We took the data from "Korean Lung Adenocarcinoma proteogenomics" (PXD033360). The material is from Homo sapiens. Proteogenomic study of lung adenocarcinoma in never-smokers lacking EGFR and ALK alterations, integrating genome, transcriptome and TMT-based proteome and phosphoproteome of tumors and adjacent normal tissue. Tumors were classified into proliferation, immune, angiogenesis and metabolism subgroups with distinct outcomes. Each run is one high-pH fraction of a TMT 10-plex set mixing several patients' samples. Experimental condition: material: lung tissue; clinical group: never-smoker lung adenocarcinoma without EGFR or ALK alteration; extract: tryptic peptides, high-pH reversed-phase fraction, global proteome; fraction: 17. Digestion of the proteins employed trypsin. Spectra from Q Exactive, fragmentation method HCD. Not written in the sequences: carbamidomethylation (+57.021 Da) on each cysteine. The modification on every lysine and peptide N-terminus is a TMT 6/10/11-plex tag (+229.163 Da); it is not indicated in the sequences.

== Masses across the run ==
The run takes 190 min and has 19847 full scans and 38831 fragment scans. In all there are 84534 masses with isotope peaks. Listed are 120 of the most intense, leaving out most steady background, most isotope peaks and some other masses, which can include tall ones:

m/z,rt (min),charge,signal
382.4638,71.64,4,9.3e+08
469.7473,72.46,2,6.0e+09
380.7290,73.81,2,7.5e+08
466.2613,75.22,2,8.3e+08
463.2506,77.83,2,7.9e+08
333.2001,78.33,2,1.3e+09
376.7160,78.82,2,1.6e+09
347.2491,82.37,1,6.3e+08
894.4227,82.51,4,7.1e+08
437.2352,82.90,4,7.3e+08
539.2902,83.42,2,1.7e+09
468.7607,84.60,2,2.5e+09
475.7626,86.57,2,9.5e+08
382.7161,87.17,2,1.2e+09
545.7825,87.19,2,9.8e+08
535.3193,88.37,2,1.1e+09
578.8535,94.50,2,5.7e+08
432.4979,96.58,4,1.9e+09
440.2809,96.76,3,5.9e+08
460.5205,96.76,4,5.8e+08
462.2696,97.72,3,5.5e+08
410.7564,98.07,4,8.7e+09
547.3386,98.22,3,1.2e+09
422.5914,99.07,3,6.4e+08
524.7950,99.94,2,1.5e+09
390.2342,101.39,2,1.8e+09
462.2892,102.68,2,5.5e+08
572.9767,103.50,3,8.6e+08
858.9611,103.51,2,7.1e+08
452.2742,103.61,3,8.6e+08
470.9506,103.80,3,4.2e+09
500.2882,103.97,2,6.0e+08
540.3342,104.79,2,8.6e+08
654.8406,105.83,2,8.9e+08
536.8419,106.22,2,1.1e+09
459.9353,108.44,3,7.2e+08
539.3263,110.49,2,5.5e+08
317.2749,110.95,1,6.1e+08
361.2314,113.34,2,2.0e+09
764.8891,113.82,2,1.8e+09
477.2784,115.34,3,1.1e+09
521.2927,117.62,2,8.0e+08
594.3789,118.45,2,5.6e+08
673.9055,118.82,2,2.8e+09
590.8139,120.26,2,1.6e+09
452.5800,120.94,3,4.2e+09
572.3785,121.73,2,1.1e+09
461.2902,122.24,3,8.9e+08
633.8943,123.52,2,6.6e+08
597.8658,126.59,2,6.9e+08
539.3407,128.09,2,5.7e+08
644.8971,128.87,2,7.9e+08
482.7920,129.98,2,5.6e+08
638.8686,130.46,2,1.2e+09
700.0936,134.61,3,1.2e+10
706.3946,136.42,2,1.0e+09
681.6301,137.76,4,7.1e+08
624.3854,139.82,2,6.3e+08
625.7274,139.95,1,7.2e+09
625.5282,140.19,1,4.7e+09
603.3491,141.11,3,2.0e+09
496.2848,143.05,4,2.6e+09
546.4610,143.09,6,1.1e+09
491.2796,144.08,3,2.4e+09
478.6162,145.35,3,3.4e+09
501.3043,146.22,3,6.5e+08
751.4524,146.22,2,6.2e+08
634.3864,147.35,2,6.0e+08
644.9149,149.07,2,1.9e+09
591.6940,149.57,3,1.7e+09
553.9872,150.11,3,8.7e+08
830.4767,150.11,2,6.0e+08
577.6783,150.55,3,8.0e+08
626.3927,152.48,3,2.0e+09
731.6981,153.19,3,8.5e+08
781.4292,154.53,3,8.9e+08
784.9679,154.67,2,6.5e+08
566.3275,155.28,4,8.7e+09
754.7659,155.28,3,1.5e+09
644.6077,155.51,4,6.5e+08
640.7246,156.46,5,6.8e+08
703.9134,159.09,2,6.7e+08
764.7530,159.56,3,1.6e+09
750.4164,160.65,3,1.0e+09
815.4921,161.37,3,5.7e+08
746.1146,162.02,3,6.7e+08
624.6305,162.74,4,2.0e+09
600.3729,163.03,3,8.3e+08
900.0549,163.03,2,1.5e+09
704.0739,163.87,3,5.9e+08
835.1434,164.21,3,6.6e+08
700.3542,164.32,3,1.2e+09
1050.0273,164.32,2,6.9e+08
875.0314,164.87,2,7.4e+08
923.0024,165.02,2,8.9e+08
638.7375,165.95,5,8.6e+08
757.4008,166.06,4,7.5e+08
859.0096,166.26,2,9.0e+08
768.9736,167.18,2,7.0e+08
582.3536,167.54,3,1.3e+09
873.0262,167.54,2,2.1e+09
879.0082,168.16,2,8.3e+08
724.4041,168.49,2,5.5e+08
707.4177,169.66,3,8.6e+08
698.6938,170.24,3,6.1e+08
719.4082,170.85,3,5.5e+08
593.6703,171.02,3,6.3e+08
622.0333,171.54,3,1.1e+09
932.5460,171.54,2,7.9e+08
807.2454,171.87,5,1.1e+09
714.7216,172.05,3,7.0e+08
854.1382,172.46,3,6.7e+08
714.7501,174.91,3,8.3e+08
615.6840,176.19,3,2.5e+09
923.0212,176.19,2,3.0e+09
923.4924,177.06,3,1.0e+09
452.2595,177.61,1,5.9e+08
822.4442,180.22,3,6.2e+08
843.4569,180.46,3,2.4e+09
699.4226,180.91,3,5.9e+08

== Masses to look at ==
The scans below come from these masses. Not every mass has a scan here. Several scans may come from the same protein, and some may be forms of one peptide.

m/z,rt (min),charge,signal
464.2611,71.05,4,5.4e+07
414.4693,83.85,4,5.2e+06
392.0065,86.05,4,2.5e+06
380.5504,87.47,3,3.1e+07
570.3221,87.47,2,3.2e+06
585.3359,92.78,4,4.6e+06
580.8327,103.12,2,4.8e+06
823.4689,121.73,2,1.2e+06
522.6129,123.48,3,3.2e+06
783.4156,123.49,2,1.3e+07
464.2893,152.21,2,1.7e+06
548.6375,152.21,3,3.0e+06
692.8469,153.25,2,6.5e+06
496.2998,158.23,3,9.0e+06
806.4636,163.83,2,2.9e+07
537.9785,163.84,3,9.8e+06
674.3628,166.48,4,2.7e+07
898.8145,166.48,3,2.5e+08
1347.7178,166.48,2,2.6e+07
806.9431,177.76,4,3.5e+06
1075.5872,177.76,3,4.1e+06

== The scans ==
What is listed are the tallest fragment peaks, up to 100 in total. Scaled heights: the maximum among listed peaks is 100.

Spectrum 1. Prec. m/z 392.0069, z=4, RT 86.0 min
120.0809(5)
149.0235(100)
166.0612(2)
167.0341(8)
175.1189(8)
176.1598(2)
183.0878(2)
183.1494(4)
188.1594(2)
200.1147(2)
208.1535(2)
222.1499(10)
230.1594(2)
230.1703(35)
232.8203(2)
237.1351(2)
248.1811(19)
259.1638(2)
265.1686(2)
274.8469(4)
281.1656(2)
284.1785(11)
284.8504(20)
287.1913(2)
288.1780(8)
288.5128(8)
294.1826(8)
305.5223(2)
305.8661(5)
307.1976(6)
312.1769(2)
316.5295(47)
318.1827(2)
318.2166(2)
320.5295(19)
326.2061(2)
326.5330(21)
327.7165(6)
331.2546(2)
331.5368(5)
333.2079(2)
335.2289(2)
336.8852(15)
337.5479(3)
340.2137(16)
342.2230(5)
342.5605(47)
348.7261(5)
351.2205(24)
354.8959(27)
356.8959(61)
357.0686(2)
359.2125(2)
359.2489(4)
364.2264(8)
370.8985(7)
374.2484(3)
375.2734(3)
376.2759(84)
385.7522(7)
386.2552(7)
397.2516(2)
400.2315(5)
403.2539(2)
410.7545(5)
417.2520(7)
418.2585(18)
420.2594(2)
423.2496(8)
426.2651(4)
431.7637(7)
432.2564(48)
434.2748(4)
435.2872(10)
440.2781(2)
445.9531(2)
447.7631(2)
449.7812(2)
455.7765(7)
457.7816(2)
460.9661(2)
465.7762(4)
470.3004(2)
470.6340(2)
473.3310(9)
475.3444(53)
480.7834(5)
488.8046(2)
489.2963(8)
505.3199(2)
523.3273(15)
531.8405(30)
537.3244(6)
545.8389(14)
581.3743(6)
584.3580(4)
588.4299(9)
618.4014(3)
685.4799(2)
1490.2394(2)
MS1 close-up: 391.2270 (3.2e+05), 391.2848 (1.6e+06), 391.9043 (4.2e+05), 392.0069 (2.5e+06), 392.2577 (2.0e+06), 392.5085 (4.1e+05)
Interpretation: GRPRPSPLVK - 0.99
Assignments:
mz,ion
376.28,y1
475.34,y2
432.26,b6-NH3^2
342.56,y7^3
230.17,tag ion
326.53,b7^3
340.21,b4-NH3^2
545.84,b8^2
222.15,b2^2
435.29,y6^2
588.43,y3
489.30,b7^2
294.18,b6^3
364.23,b8^3
431.76,b6-H2O^2
537.32,b8-NH3^2
348.73,b4^2
480.78,b7-NH3^2
426.27,b2-NH3
359.25,y1-NH3
397.25,b5^2
265.17,b5^3
232.82,b4^3
287.19,b1
685.48,y4

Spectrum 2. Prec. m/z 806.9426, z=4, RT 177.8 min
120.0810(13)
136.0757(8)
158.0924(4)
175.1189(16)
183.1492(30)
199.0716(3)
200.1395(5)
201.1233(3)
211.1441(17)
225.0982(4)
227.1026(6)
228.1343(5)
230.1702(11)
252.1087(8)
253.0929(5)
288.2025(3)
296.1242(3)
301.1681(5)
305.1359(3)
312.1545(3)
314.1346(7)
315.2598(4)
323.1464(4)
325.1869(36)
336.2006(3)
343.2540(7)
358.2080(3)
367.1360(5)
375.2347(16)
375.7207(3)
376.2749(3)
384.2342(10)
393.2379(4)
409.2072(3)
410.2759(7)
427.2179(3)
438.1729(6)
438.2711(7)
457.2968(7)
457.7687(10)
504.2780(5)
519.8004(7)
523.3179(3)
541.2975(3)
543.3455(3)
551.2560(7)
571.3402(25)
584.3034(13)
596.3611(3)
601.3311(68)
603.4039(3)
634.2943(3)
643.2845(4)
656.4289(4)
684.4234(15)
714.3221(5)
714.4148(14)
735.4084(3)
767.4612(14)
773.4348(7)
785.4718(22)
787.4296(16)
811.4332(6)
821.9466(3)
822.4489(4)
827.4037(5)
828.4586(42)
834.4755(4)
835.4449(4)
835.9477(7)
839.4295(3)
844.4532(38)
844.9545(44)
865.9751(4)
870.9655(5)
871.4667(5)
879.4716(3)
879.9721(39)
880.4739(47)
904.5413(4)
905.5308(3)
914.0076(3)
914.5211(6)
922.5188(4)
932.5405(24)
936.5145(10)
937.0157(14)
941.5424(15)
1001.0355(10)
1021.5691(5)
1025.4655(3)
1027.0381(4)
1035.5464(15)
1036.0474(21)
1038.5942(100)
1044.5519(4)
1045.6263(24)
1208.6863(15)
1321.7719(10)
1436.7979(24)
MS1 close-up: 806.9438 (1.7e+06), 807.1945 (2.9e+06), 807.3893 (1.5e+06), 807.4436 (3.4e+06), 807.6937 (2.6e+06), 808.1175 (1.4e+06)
Interpretation: LNNLTFLYLDHNALESVPLNLPESLR - 0.99
Assignments:
mz,ion
1038.59,y9
601.33,y5
880.47,b13^2 13C
844.95,b12^2 13C
828.46,y7
879.97,b13^2
844.45,b12^2
325.19,int(PLN)
183.15,int(PL-CO)
571.34,b3
1436.80,b10
1045.63,b7
932.54,b6
785.47,b5
1036.05,b16-NH3^2
211.14,int(PL)
787.43,b11^2
175.12,y1
375.23,y3
1208.69,b8
1035.55,b16-H2O^2
941.54,y8
684.42,b4
767.46,b5-H2O
714.41,y6
937.02,b14^2 13C
120.08,F immonium
584.30,y5-NH3
230.17,tag ion
1001.04,b15^2
936.51,b14^2
1321.77,b9
252.11,int(HN)
136.08,Y immonium
314.13,int(PES)
519.80,y9^2
438.27,int(PLNL)
457.30,b2
835.95,b12-NH3^2
343.25,b1
438.17,int(DHNA)
811.43,y7-NH3
227.10,int(PE)
914.52,b6-H2O
871.47,b13-NH3^2
253.09,int(DH)
1021.57,y9-NH3
200.14,int(NL-CO)
504.28,y4
228.13,int(NL)
367.14,int(DHN)
301.17,y5^2
870.97,b13-H2O^2
323.15,int(HNA)
835.44,b12-H2O^2
656.43,a4
315.26,a1
1044.55,b16^2
904.54,a6
158.09,y1-NH3
225.10,int(DH-CO)
358.21,y3-NH3
296.12,int(PES-H2O)
427.22,int(LPES)
288.20,y2
543.35,a3
201.12,int(SL)

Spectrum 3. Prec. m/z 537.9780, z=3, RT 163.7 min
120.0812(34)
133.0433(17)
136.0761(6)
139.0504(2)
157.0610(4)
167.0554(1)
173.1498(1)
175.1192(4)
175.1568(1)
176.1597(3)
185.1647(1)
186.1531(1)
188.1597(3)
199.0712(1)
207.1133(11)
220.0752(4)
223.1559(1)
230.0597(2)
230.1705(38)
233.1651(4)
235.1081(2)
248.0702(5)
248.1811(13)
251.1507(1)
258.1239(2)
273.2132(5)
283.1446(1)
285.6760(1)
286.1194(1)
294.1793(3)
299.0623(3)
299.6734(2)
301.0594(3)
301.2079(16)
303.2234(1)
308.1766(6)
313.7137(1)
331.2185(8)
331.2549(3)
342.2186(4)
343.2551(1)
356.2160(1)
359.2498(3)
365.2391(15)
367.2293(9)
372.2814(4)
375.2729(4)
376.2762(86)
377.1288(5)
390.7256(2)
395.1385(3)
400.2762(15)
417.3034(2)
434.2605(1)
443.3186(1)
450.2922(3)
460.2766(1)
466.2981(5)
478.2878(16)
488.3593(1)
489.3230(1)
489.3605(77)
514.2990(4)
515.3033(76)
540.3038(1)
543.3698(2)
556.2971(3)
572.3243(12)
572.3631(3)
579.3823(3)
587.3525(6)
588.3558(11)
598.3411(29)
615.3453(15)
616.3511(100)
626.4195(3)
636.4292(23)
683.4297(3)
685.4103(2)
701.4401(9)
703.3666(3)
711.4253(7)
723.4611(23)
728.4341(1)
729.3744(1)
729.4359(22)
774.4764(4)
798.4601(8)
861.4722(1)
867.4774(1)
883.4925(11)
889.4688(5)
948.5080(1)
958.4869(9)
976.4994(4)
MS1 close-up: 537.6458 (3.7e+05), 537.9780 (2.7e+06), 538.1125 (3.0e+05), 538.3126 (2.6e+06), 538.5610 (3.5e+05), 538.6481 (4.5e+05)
Interpretation: AVDTICSFLK - 0.99
Assignments:
mz,ion
616.35,b4
376.28,y1
489.36,y2
515.30,b3
230.17,tag ion
120.08,F immonium
598.34,b4-H2O
636.43,y3
723.46,y4
729.44,b5
133.04,C(cam) immonium
301.21,b1
400.28,b2
883.49,y5
588.36,a4
207.11,int(SF-CO)
958.49,b7-H2O
701.44,a5
711.43,b5-H2O
273.21,a1
377.13,int(CSF-H2O)
248.07,int(CS)
889.47,b6
220.08,int(CS-CO)
372.28,a2
976.50,b7
359.25,y1-NH3
395.14,int(CSF)
235.11,int(SF)
230.06,int(CS-H2O)
948.51,a7
861.47,a6

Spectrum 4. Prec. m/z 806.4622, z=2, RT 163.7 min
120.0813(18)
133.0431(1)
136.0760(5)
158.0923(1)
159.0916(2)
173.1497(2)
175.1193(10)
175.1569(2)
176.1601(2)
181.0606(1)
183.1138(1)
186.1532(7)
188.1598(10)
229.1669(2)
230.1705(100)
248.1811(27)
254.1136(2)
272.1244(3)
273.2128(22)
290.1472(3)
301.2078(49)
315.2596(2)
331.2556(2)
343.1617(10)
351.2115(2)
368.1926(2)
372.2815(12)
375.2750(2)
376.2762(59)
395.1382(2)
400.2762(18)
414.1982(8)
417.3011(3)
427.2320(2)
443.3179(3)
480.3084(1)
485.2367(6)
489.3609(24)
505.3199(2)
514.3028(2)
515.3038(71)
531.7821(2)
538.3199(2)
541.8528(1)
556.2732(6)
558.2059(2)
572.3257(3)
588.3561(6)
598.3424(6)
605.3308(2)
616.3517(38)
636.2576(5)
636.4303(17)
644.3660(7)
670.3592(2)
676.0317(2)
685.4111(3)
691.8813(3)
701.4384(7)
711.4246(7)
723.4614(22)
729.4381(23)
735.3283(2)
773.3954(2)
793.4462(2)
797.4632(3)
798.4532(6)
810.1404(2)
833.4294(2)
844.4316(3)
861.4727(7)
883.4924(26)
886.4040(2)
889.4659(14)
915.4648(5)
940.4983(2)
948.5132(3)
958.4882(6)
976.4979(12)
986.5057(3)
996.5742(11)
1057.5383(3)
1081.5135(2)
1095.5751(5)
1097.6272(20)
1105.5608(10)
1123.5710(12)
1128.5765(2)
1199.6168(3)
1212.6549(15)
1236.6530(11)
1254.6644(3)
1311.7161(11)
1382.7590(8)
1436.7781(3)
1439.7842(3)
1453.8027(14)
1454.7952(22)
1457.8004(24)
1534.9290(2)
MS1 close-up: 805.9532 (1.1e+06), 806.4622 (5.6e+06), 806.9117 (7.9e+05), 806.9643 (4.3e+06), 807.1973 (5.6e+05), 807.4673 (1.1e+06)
The same neutral mass as scan 3, at another charge and at about the same time. Shared peaks include scan 3's b5, b6, b7, y1, y2, y3, y4 and y5.
Interpretation: AVDTICSFLK - 0.99
Assignments:
mz,ion
230.17,tag ion
515.30,b3
376.28,y1
301.21,b1
616.35,b4
883.49,y5
489.36,y2
729.44,b5
723.46,y4
273.21,a1
1097.63,y7
120.08,F immonium
400.28,b2
636.43,y3
1212.65,y8
889.47,b6
372.28,a2
1123.57,b8
976.50,b7
1236.65,b9
1311.72,y9
996.57,y6
1105.56,b8-H2O
711.42,b5-H2O
861.47,a6
701.44,a5
588.36,a4
958.49,b7-H2O
598.34,b4-H2O
1095.58,a8
797.46,precursor-H2O^2
395.14,int(CSF)
133.04,C(cam) immonium

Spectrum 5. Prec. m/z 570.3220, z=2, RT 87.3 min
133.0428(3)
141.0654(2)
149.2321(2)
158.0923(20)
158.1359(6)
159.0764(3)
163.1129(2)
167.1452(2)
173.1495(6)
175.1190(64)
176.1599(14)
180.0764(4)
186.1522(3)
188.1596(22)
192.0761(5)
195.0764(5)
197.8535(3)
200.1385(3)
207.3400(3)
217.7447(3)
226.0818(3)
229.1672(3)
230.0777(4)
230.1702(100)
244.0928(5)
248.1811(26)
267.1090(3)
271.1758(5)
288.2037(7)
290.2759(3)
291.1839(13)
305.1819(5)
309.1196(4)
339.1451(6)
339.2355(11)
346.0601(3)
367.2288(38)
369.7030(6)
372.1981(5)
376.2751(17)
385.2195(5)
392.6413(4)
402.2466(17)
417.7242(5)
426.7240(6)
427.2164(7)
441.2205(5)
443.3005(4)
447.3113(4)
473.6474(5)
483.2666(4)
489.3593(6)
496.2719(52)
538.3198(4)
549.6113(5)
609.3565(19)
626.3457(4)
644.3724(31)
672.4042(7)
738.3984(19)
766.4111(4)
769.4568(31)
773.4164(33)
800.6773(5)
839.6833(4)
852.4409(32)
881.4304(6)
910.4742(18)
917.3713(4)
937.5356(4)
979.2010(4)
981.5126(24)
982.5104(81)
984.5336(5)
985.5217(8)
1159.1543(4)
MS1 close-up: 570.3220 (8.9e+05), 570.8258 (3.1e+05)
Interpretation: HEIENLR - 0.90; or HELENLR - 0.05
Assignments under the best match:
mz,ion
230.17,tag ion
175.12,y1
496.27,b2
367.23,b1
773.42,y6
852.44,b5
644.37,y5
158.09,y1-NH3
609.36,b3
738.40,b4
402.25,y3
339.24,a1
288.20,y2
369.70,b4^2
426.72,b5^2
385.22,y3-NH3
271.18,y2-NH3
244.09,int(EN)
483.27,b6^2
226.08,int(EN-H2O)

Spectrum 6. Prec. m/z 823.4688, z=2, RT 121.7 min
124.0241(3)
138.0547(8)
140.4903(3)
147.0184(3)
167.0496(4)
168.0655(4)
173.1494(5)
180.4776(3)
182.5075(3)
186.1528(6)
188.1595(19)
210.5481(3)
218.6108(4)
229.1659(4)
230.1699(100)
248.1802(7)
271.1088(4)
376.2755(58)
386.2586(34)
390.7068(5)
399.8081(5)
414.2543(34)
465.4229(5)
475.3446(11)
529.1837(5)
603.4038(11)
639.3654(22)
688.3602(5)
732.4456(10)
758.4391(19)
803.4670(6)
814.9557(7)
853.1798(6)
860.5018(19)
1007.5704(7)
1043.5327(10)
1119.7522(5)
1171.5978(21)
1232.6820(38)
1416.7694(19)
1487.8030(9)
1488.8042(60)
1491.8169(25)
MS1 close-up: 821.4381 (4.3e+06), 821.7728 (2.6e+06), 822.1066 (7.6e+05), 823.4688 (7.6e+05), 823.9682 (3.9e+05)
Interpretation: PSPQFQEQVK - 0.99
Assignments:
mz,ion
230.17,tag ion
376.28,y1
1232.68,y8
386.26,a2
414.25,b2
639.37,b4
1171.60,b8
860.50,y5
475.34,y2
603.40,y3
1043.53,b7
732.45,y4
814.96,precursor-NH3^2
1007.57,y6

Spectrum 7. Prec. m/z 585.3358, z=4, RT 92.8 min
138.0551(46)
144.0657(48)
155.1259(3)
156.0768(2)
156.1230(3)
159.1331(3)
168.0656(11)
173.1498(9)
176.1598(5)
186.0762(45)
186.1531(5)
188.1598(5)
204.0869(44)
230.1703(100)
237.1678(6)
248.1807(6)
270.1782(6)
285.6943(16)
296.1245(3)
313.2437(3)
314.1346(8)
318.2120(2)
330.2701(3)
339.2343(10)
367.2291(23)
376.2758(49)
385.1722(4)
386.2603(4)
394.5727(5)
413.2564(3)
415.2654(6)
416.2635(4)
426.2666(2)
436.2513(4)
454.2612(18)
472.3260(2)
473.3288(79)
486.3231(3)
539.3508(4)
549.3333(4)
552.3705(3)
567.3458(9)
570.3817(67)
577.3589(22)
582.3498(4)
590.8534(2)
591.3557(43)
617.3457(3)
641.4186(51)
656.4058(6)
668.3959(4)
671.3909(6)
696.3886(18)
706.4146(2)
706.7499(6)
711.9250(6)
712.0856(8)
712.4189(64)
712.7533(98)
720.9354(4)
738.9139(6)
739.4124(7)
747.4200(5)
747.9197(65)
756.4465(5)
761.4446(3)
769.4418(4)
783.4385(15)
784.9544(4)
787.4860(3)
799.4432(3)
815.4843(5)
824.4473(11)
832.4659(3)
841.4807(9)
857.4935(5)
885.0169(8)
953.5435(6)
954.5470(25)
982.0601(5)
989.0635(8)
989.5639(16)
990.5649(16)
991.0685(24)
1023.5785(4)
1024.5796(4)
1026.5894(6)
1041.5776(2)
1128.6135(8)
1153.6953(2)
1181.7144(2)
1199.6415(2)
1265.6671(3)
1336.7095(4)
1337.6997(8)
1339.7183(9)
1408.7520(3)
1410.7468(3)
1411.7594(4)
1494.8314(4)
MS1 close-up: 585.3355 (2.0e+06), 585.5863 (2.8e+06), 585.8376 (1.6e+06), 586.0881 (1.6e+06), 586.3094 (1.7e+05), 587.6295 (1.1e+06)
Interpretation: HSLEQKPTDAPPK with O-linked sugar of composition HexNAc1 (+203.079 Da); the site is not settled - 0.90
Assignments:
mz,ion
230.17,tag ion
712.75,Y0^3 13C
473.33,y2
570.38,y3
747.92,b9^2
712.42,Y0^3
641.42,y4
376.28,y1
144.07,ox HexNAc fragment
138.06,ox HexNAc fragment
186.08,ox HexNAc-H2O
204.09,ox HexNAc
591.36,b6^2
954.55,y7
367.23,b1
454.26,b2
696.39,b4
285.69,y3^2
783.44,b10^2
168.07,ox HexNAc-2H2O
824.45,b5
339.23,a1
567.35,b3
885.02,y12^2
314.13,int(PTD)
739.41,y5-NH3
656.41,y8^2
671.39,int(KPTD)
237.17,y2^2
711.93,y9-NH3^2
738.91,b9-H2O^2
394.57,b6^3
756.45,y5
857.49,y6
1494.83,b9
784.95,y10^2
668.40,a4
385.17,int(PTDA)
436.25,b2-H2O
582.35,b6-H2O^2
549.33,b3-H2O
539.35,a3
296.12,int(PTD-H2O)
486.32,int(QK)
552.37,y3-H2O
1181.71,b6
426.27,a2

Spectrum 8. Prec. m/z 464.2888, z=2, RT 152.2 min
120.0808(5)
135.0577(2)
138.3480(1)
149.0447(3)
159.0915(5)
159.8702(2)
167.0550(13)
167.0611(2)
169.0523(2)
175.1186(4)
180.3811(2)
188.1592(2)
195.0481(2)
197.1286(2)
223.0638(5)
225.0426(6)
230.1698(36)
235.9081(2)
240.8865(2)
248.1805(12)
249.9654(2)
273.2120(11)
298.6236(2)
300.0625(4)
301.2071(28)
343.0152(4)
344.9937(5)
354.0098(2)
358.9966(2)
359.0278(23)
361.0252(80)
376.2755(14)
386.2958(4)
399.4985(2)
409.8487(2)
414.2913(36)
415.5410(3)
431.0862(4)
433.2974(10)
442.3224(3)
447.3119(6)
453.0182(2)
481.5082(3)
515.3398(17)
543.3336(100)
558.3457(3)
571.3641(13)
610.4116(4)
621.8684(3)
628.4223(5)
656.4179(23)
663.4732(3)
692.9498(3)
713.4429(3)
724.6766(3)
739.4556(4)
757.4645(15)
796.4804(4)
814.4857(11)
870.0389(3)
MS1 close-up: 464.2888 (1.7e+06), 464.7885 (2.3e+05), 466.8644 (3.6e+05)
Interpretation: unknown

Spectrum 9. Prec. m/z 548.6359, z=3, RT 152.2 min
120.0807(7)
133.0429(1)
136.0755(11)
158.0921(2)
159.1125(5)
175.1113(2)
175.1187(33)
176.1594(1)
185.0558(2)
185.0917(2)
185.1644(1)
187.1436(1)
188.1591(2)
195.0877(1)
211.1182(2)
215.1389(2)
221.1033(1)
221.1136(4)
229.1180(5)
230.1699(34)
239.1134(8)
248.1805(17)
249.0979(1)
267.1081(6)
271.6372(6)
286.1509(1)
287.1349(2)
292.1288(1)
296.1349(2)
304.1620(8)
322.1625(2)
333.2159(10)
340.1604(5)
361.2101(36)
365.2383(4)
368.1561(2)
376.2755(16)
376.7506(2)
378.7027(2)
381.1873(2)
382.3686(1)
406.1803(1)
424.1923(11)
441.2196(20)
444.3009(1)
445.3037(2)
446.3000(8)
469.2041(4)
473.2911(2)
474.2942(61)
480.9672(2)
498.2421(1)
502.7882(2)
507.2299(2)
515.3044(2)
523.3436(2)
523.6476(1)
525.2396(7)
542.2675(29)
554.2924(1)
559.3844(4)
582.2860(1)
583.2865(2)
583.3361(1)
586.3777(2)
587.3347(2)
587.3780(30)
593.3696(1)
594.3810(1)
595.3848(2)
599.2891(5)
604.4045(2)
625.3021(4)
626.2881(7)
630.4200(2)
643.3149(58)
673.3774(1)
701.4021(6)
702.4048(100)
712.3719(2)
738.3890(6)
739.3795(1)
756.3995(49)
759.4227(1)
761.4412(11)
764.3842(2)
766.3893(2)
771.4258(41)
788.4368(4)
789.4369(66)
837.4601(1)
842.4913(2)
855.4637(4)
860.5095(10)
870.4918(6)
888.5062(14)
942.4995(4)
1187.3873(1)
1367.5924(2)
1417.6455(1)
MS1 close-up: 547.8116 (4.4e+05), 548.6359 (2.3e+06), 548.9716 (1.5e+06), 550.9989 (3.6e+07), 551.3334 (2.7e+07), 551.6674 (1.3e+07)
Interpretation: MLLDSVLTTHER - 0.99
Assignments:
mz,ion
702.40,b4
789.44,b5
474.29,b2
643.31,y5
756.40,y6
771.43,b5-H2O
361.21,b1
230.17,tag ion
175.12,y1
587.38,b3
542.27,y4
441.22,y3
888.51,b6
424.19,y3-NH3
761.44,a5
333.22,a1
860.51,a6
239.11,int(TH)
304.16,y2
446.30,a2
525.24,y4-NH3
626.29,y5-NH3
870.49,b6-H2O
267.11,int(HE)
738.39,y6-H2O
271.64,y4^2
229.12,int(LD)
340.16,int(TTH)
855.46,y7
469.20,int(TTHE)
559.38,a3
625.30,y5-H2O
221.11,y3^2
942.50,y8
287.13,y2-NH3
211.12,int(TH-CO)
215.14,int(LT)
158.09,y1-NH3
378.70,y6^2
322.16,y5^2
368.16,int(THE)
739.38,y6-NH3
221.10,int(TH-H2O)
187.14,int(LT-CO)
286.15,y2-H2O
837.46,y7-H2O
249.10,int(HE-H2O)

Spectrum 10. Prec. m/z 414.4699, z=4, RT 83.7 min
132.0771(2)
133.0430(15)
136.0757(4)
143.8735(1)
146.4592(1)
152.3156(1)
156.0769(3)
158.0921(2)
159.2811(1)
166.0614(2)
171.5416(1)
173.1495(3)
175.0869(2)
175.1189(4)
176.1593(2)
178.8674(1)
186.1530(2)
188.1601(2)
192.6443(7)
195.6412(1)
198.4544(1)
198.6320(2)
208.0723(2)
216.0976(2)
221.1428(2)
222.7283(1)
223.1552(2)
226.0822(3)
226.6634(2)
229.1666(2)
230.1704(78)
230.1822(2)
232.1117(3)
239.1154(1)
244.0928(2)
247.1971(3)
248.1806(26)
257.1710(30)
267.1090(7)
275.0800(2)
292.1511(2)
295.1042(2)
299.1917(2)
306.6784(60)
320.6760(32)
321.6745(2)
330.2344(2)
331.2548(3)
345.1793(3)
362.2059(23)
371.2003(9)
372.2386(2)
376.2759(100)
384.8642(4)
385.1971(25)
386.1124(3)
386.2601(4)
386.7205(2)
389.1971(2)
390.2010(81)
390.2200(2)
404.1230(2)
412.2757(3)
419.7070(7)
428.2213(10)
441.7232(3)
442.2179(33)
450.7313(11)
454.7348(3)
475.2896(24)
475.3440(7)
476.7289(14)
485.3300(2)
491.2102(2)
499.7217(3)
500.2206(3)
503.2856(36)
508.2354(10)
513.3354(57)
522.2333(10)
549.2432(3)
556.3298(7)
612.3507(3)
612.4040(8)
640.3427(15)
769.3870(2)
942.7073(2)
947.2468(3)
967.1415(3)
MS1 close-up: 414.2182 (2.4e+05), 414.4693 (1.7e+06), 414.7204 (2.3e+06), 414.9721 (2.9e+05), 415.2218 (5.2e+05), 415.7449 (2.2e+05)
Interpretation: CLHENCVHK - 0.99
Assignments:
mz,ion
376.28,y1
390.20,b1
230.17,tag ion
513.34,y2
503.29,b2
442.22,b5^2
320.68,b3^2
257.17,y2^2
385.20,b4^2
475.29,a2
362.21,a1
133.04,C(cam) immonium
640.34,b3
522.23,b6^2
612.40,y3
267.11,int(HE)
384.86,y7^3
226.08,int(EN-H2O)
612.35,a3
386.11,int(ENC-H2O)
769.39,b4
404.12,int(ENC)
275.08,int(NC)
244.09,int(EN)
386.72,y4^2
216.10,int(EN-CO)
239.12,int(HE-CO)

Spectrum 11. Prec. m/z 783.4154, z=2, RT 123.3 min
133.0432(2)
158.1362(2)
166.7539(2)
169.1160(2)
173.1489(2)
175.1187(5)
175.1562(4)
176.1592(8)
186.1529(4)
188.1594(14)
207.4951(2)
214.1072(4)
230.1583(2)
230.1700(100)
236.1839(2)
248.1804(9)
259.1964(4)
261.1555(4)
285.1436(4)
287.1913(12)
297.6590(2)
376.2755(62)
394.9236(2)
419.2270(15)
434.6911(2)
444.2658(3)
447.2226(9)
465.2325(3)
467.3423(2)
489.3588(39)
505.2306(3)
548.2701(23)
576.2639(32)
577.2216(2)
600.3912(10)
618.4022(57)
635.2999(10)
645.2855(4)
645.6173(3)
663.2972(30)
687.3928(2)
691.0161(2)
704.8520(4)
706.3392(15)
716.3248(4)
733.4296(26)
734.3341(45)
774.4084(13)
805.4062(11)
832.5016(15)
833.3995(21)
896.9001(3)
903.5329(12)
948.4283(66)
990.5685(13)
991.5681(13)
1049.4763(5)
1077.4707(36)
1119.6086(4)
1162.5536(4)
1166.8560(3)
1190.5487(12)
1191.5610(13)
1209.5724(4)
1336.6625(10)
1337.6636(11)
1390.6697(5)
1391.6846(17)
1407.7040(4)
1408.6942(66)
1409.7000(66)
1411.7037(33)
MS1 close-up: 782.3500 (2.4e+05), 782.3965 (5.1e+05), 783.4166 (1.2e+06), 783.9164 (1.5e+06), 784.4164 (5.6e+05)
Interpretation: GCESAVDELK - 0.99
Assignments:
mz,ion
230.17,tag ion
948.43,b7
376.28,y1
618.40,y3
734.33,b5
489.36,y2
1077.47,b8
576.26,b3
663.30,b4
733.43,y4
548.27,a3
833.40,b6
419.23,a2
832.50,y5
706.34,a5
991.57,y7 13C
1191.56,b9 13C
990.57,y7
774.41,precursor-H2O^2
287.19,b1
903.53,y6
1190.55,b9
805.41,a6
600.39,y3-H2O
635.30,a4
447.22,b2
1049.48,a8
259.20,a1
716.32,b5-H2O
1119.61,y8
1162.55,a9
645.29,b4-H2O
133.04,C(cam) immonium

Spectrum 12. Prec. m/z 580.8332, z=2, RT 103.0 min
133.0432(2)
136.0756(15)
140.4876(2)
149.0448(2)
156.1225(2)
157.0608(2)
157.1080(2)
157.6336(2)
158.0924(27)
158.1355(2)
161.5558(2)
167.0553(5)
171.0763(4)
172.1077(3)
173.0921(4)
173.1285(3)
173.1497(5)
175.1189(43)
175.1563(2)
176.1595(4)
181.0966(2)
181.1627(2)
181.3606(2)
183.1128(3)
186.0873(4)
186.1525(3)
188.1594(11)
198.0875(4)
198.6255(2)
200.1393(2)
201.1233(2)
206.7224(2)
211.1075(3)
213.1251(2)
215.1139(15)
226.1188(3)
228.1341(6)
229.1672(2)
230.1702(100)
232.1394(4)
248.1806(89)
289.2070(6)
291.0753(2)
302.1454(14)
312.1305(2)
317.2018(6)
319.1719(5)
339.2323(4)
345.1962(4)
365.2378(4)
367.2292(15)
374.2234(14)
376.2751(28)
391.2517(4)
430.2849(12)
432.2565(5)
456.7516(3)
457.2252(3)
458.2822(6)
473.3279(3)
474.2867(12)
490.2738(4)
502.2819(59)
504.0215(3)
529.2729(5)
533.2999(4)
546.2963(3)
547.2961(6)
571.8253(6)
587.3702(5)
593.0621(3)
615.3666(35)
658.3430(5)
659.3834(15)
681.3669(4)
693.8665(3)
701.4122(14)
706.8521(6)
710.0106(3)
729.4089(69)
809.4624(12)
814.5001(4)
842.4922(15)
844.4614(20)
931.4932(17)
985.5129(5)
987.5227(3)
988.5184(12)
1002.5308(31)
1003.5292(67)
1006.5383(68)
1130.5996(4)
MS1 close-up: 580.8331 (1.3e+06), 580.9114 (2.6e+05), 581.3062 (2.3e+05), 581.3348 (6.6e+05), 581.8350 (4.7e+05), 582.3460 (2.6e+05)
Interpretation: SGQLNLSGR - 0.99
Assignments:
mz,ion
230.17,tag ion
729.41,b5
502.28,b3
175.12,y1
615.37,b4
158.09,y1-NH3
844.46,y8
215.11,y2-NH3
842.49,b6
659.38,y6
302.15,y3-NH3
701.41,a5
374.22,b2
474.29,a3
317.20,b1
571.83,precursor-H2O^2
289.21,a1
529.27,y5-NH3
319.17,y3
432.26,y4
587.37,a4
232.14,y2
814.50,a6
546.30,y5
157.11,y1-H2O

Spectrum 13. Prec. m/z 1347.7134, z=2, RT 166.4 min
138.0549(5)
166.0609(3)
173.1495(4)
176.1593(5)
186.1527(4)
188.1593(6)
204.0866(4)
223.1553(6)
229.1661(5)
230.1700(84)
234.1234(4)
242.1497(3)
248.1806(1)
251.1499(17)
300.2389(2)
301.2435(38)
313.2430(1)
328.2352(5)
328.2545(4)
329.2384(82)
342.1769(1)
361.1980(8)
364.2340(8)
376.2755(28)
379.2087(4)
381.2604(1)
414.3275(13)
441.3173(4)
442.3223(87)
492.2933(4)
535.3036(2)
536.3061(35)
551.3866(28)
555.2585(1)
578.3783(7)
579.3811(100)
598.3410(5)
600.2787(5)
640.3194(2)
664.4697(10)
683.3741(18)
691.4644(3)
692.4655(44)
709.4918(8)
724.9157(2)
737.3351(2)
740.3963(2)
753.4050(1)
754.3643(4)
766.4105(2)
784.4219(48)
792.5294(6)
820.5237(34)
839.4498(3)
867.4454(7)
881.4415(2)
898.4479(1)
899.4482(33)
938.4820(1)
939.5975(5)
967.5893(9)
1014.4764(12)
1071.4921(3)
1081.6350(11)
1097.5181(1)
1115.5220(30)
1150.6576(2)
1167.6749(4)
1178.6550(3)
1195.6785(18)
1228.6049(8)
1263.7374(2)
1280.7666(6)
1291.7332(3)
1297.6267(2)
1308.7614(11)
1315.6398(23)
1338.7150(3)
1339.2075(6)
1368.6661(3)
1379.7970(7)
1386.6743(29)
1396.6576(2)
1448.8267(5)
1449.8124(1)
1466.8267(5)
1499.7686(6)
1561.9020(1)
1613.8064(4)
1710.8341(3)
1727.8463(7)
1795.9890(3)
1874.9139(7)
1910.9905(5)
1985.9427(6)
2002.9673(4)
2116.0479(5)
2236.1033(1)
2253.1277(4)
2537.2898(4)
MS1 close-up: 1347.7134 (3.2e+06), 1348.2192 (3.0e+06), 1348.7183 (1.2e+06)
Interpretation: VIHLQFNNIASITDDTFCK - 0.99
Assignments:
mz,ion
579.38,b3
442.32,b2
230.17,tag ion
329.24,b1
784.42,y4
692.47,b4
301.24,a1
536.31,y2
820.52,b5
899.45,y5
1115.52,y7
1386.67,y10
551.39,a3
376.28,y1
1315.64,y9
683.37,y3
1195.68,b8
251.15,int(IH)
414.33,a2
1014.48,y6
1081.64,b7
1308.76,b9
664.47,a4
967.59,b6
1228.60,y8
364.23,int(IHL)
1379.80,b10
1874.91,y14
1727.85,y13
792.53,a5
1339.21,precursor-NH3^2
1985.94,y15-NH3
1499.77,y11
1280.77,a9
223.16,int(IH-CO)
939.60,a6
1448.83,b11-H2O
2116.05,y16
1466.83,b11
1613.81,y12
2002.97,y15
1167.67,a8
492.29,int(IHLQ)
2253.13,y17
379.21,int(HLQ)
1368.67,y10-H2O
1795.99,b14
1338.72,precursor-H2O^2
1178.66,b8-NH3
1291.73,b9-NH3
1710.83,y13-NH3
242.15,int(LQ)
1297.63,y9-H2O
881.44,y5-H2O
724.92,b11-H2O^2
766.41,y4-H2O
342.18,int(NNI)
2236.10,y17-NH3
1561.90,b12-H2O
1449.81,b11-NH3
1097.52,y7-H2O

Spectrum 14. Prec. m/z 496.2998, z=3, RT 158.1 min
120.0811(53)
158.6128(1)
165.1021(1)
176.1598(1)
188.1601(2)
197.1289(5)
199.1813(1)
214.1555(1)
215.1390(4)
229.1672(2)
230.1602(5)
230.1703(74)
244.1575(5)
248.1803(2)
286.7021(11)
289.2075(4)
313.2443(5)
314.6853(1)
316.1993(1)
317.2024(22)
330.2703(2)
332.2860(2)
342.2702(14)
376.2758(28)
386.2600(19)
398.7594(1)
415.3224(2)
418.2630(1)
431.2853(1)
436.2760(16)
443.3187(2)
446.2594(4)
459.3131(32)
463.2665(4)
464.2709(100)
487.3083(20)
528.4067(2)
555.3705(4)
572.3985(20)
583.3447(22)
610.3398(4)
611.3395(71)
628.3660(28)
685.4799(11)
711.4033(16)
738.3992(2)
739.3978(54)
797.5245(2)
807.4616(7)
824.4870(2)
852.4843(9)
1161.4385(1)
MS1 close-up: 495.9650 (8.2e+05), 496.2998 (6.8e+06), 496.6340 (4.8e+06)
Interpretation: unassigned

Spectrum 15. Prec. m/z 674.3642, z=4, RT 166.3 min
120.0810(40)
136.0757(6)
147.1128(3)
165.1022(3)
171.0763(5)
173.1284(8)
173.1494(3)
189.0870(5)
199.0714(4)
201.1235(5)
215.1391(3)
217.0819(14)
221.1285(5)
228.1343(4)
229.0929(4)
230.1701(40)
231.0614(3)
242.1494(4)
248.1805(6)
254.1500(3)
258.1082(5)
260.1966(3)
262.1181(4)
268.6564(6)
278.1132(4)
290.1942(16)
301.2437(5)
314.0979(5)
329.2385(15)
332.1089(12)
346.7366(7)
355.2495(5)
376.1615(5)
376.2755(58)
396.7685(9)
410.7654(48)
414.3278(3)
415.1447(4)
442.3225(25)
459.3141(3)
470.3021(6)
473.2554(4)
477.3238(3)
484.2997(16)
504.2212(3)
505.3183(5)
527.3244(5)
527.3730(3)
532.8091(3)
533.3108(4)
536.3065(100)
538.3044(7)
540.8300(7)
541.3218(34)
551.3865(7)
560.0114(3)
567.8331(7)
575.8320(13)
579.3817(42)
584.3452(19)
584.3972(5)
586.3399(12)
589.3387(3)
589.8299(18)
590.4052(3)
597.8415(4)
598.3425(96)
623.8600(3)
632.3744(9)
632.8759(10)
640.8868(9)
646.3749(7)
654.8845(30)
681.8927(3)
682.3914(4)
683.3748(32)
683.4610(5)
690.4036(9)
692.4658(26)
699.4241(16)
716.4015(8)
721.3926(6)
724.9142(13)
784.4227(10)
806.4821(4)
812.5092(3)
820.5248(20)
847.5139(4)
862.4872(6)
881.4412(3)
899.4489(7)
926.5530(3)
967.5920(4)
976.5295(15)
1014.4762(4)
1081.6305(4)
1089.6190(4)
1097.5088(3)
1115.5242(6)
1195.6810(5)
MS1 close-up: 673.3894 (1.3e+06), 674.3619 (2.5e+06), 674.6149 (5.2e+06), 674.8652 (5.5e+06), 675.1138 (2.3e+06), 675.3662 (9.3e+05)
Same neutral mass as scan 13, at another charge and at about the same time. Shared peaks include that scan's b8, y1, y2, y3, y4, y5, y6 and y7.
Interpretation: VIHLQFNNIASITDDTFCK - 0.99
Assignments:
mz,ion
536.31,y2
598.34,b8^2
376.28,y1
410.77,b5^2
579.38,b3
120.08,F immonium
230.17,tag ion
541.32,b7^2
683.37,y3
654.88,b9^2
692.47,b4
442.32,b2
820.52,b5
589.83,b8-NH3^2
484.30,b6^2
290.19,b3^2
329.24,b1
217.08,int(TD)
724.91,b11-H2O^2
332.11,int(TDD)
784.42,y4
690.40,b10^2
173.13,int(SI-CO)
346.74,b4^2
551.39,a3
646.37,b9-NH3^2
899.45,y5
268.66,y2^2
1115.52,y7
301.24,a1
314.10,int(TDD-H2O)
376.16,int(FNN)
189.09,int(TD-CO)
201.12,int(SI)
1195.68,b8
262.12,int(FN)
1014.48,y6
228.13,int(NI)
967.59,b6
242.15,int(LQ)
199.07,int(TD-H2O)
1081.63,b7
682.39,b10-NH3^2 13C
229.09,int(NN)
589.34,b8-H2O^2
231.06,int(DD)
881.44,y5-H2O
681.89,b10-NH3^2
1097.51,y7-H2O
215.14,int(IT)
532.81,b7-NH3^2
414.33,a2
504.22,int(QFNN)

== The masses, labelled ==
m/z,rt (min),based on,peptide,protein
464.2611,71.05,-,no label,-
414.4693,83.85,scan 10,CLHENCVHK,OAS3
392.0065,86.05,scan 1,GRPRPSPLVK,INF2
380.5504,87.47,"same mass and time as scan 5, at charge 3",HEIENLR,INF2 (or a close relative)
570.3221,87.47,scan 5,HEIENLR,INF2 (or a close relative)
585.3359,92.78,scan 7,"HSLEQKPTDAPPK and O-linked sugar of composition HexNAc1 (+203.079 Da), position not fixed by the fragments",CD74
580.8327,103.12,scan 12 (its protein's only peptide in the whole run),SGQLNLSGR,LRRC40 (rests on one peptide)
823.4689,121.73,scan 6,PSPQFQEQVK,OAS3
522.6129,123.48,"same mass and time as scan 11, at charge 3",GCESAVDELK,SHTN1
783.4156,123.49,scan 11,GCESAVDELK,SHTN1
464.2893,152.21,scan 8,no label,-
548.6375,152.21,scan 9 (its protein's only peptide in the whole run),MLLDSVLTTHER,MRPL48 (rests on one peptide)
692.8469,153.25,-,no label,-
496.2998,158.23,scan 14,no label,-
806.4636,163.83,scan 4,AVDTICSFLK,OAS3
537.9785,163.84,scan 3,AVDTICSFLK,OAS3
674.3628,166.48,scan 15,VIHLQFNNIASITDDTFCK,OGN
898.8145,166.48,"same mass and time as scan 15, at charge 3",VIHLQFNNIASITDDTFCK,OGN
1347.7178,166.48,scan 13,VIHLQFNNIASITDDTFCK,OGN
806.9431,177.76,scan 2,LNNLTFLYLDHNALESVPLNLPESLR,OGN
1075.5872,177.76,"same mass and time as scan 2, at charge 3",LNNLTFLYLDHNALESVPLNLPESLR,OGN

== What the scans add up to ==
- Scans 1 and 5: 2 peptides of Inverted formin-2 (INF2, Q27J81). These scans cover residues 346-355 and 683-689 of its 1249 residues. 1 of the peptides could also come from a close relative.
- Scans 2, 13 and 15: 2 peptides of Mimecan (OGN, P20774). These scans cover residues 212-256 of its 298 residues.
- Scans 3, 4, 6 and 10: 3 peptides of 2'-5'-oligoadenylate synthase 3 (OAS3, Q9Y6K5). These scans cover residues 426-435, 444-452 and 776-785 of its 1087 residues.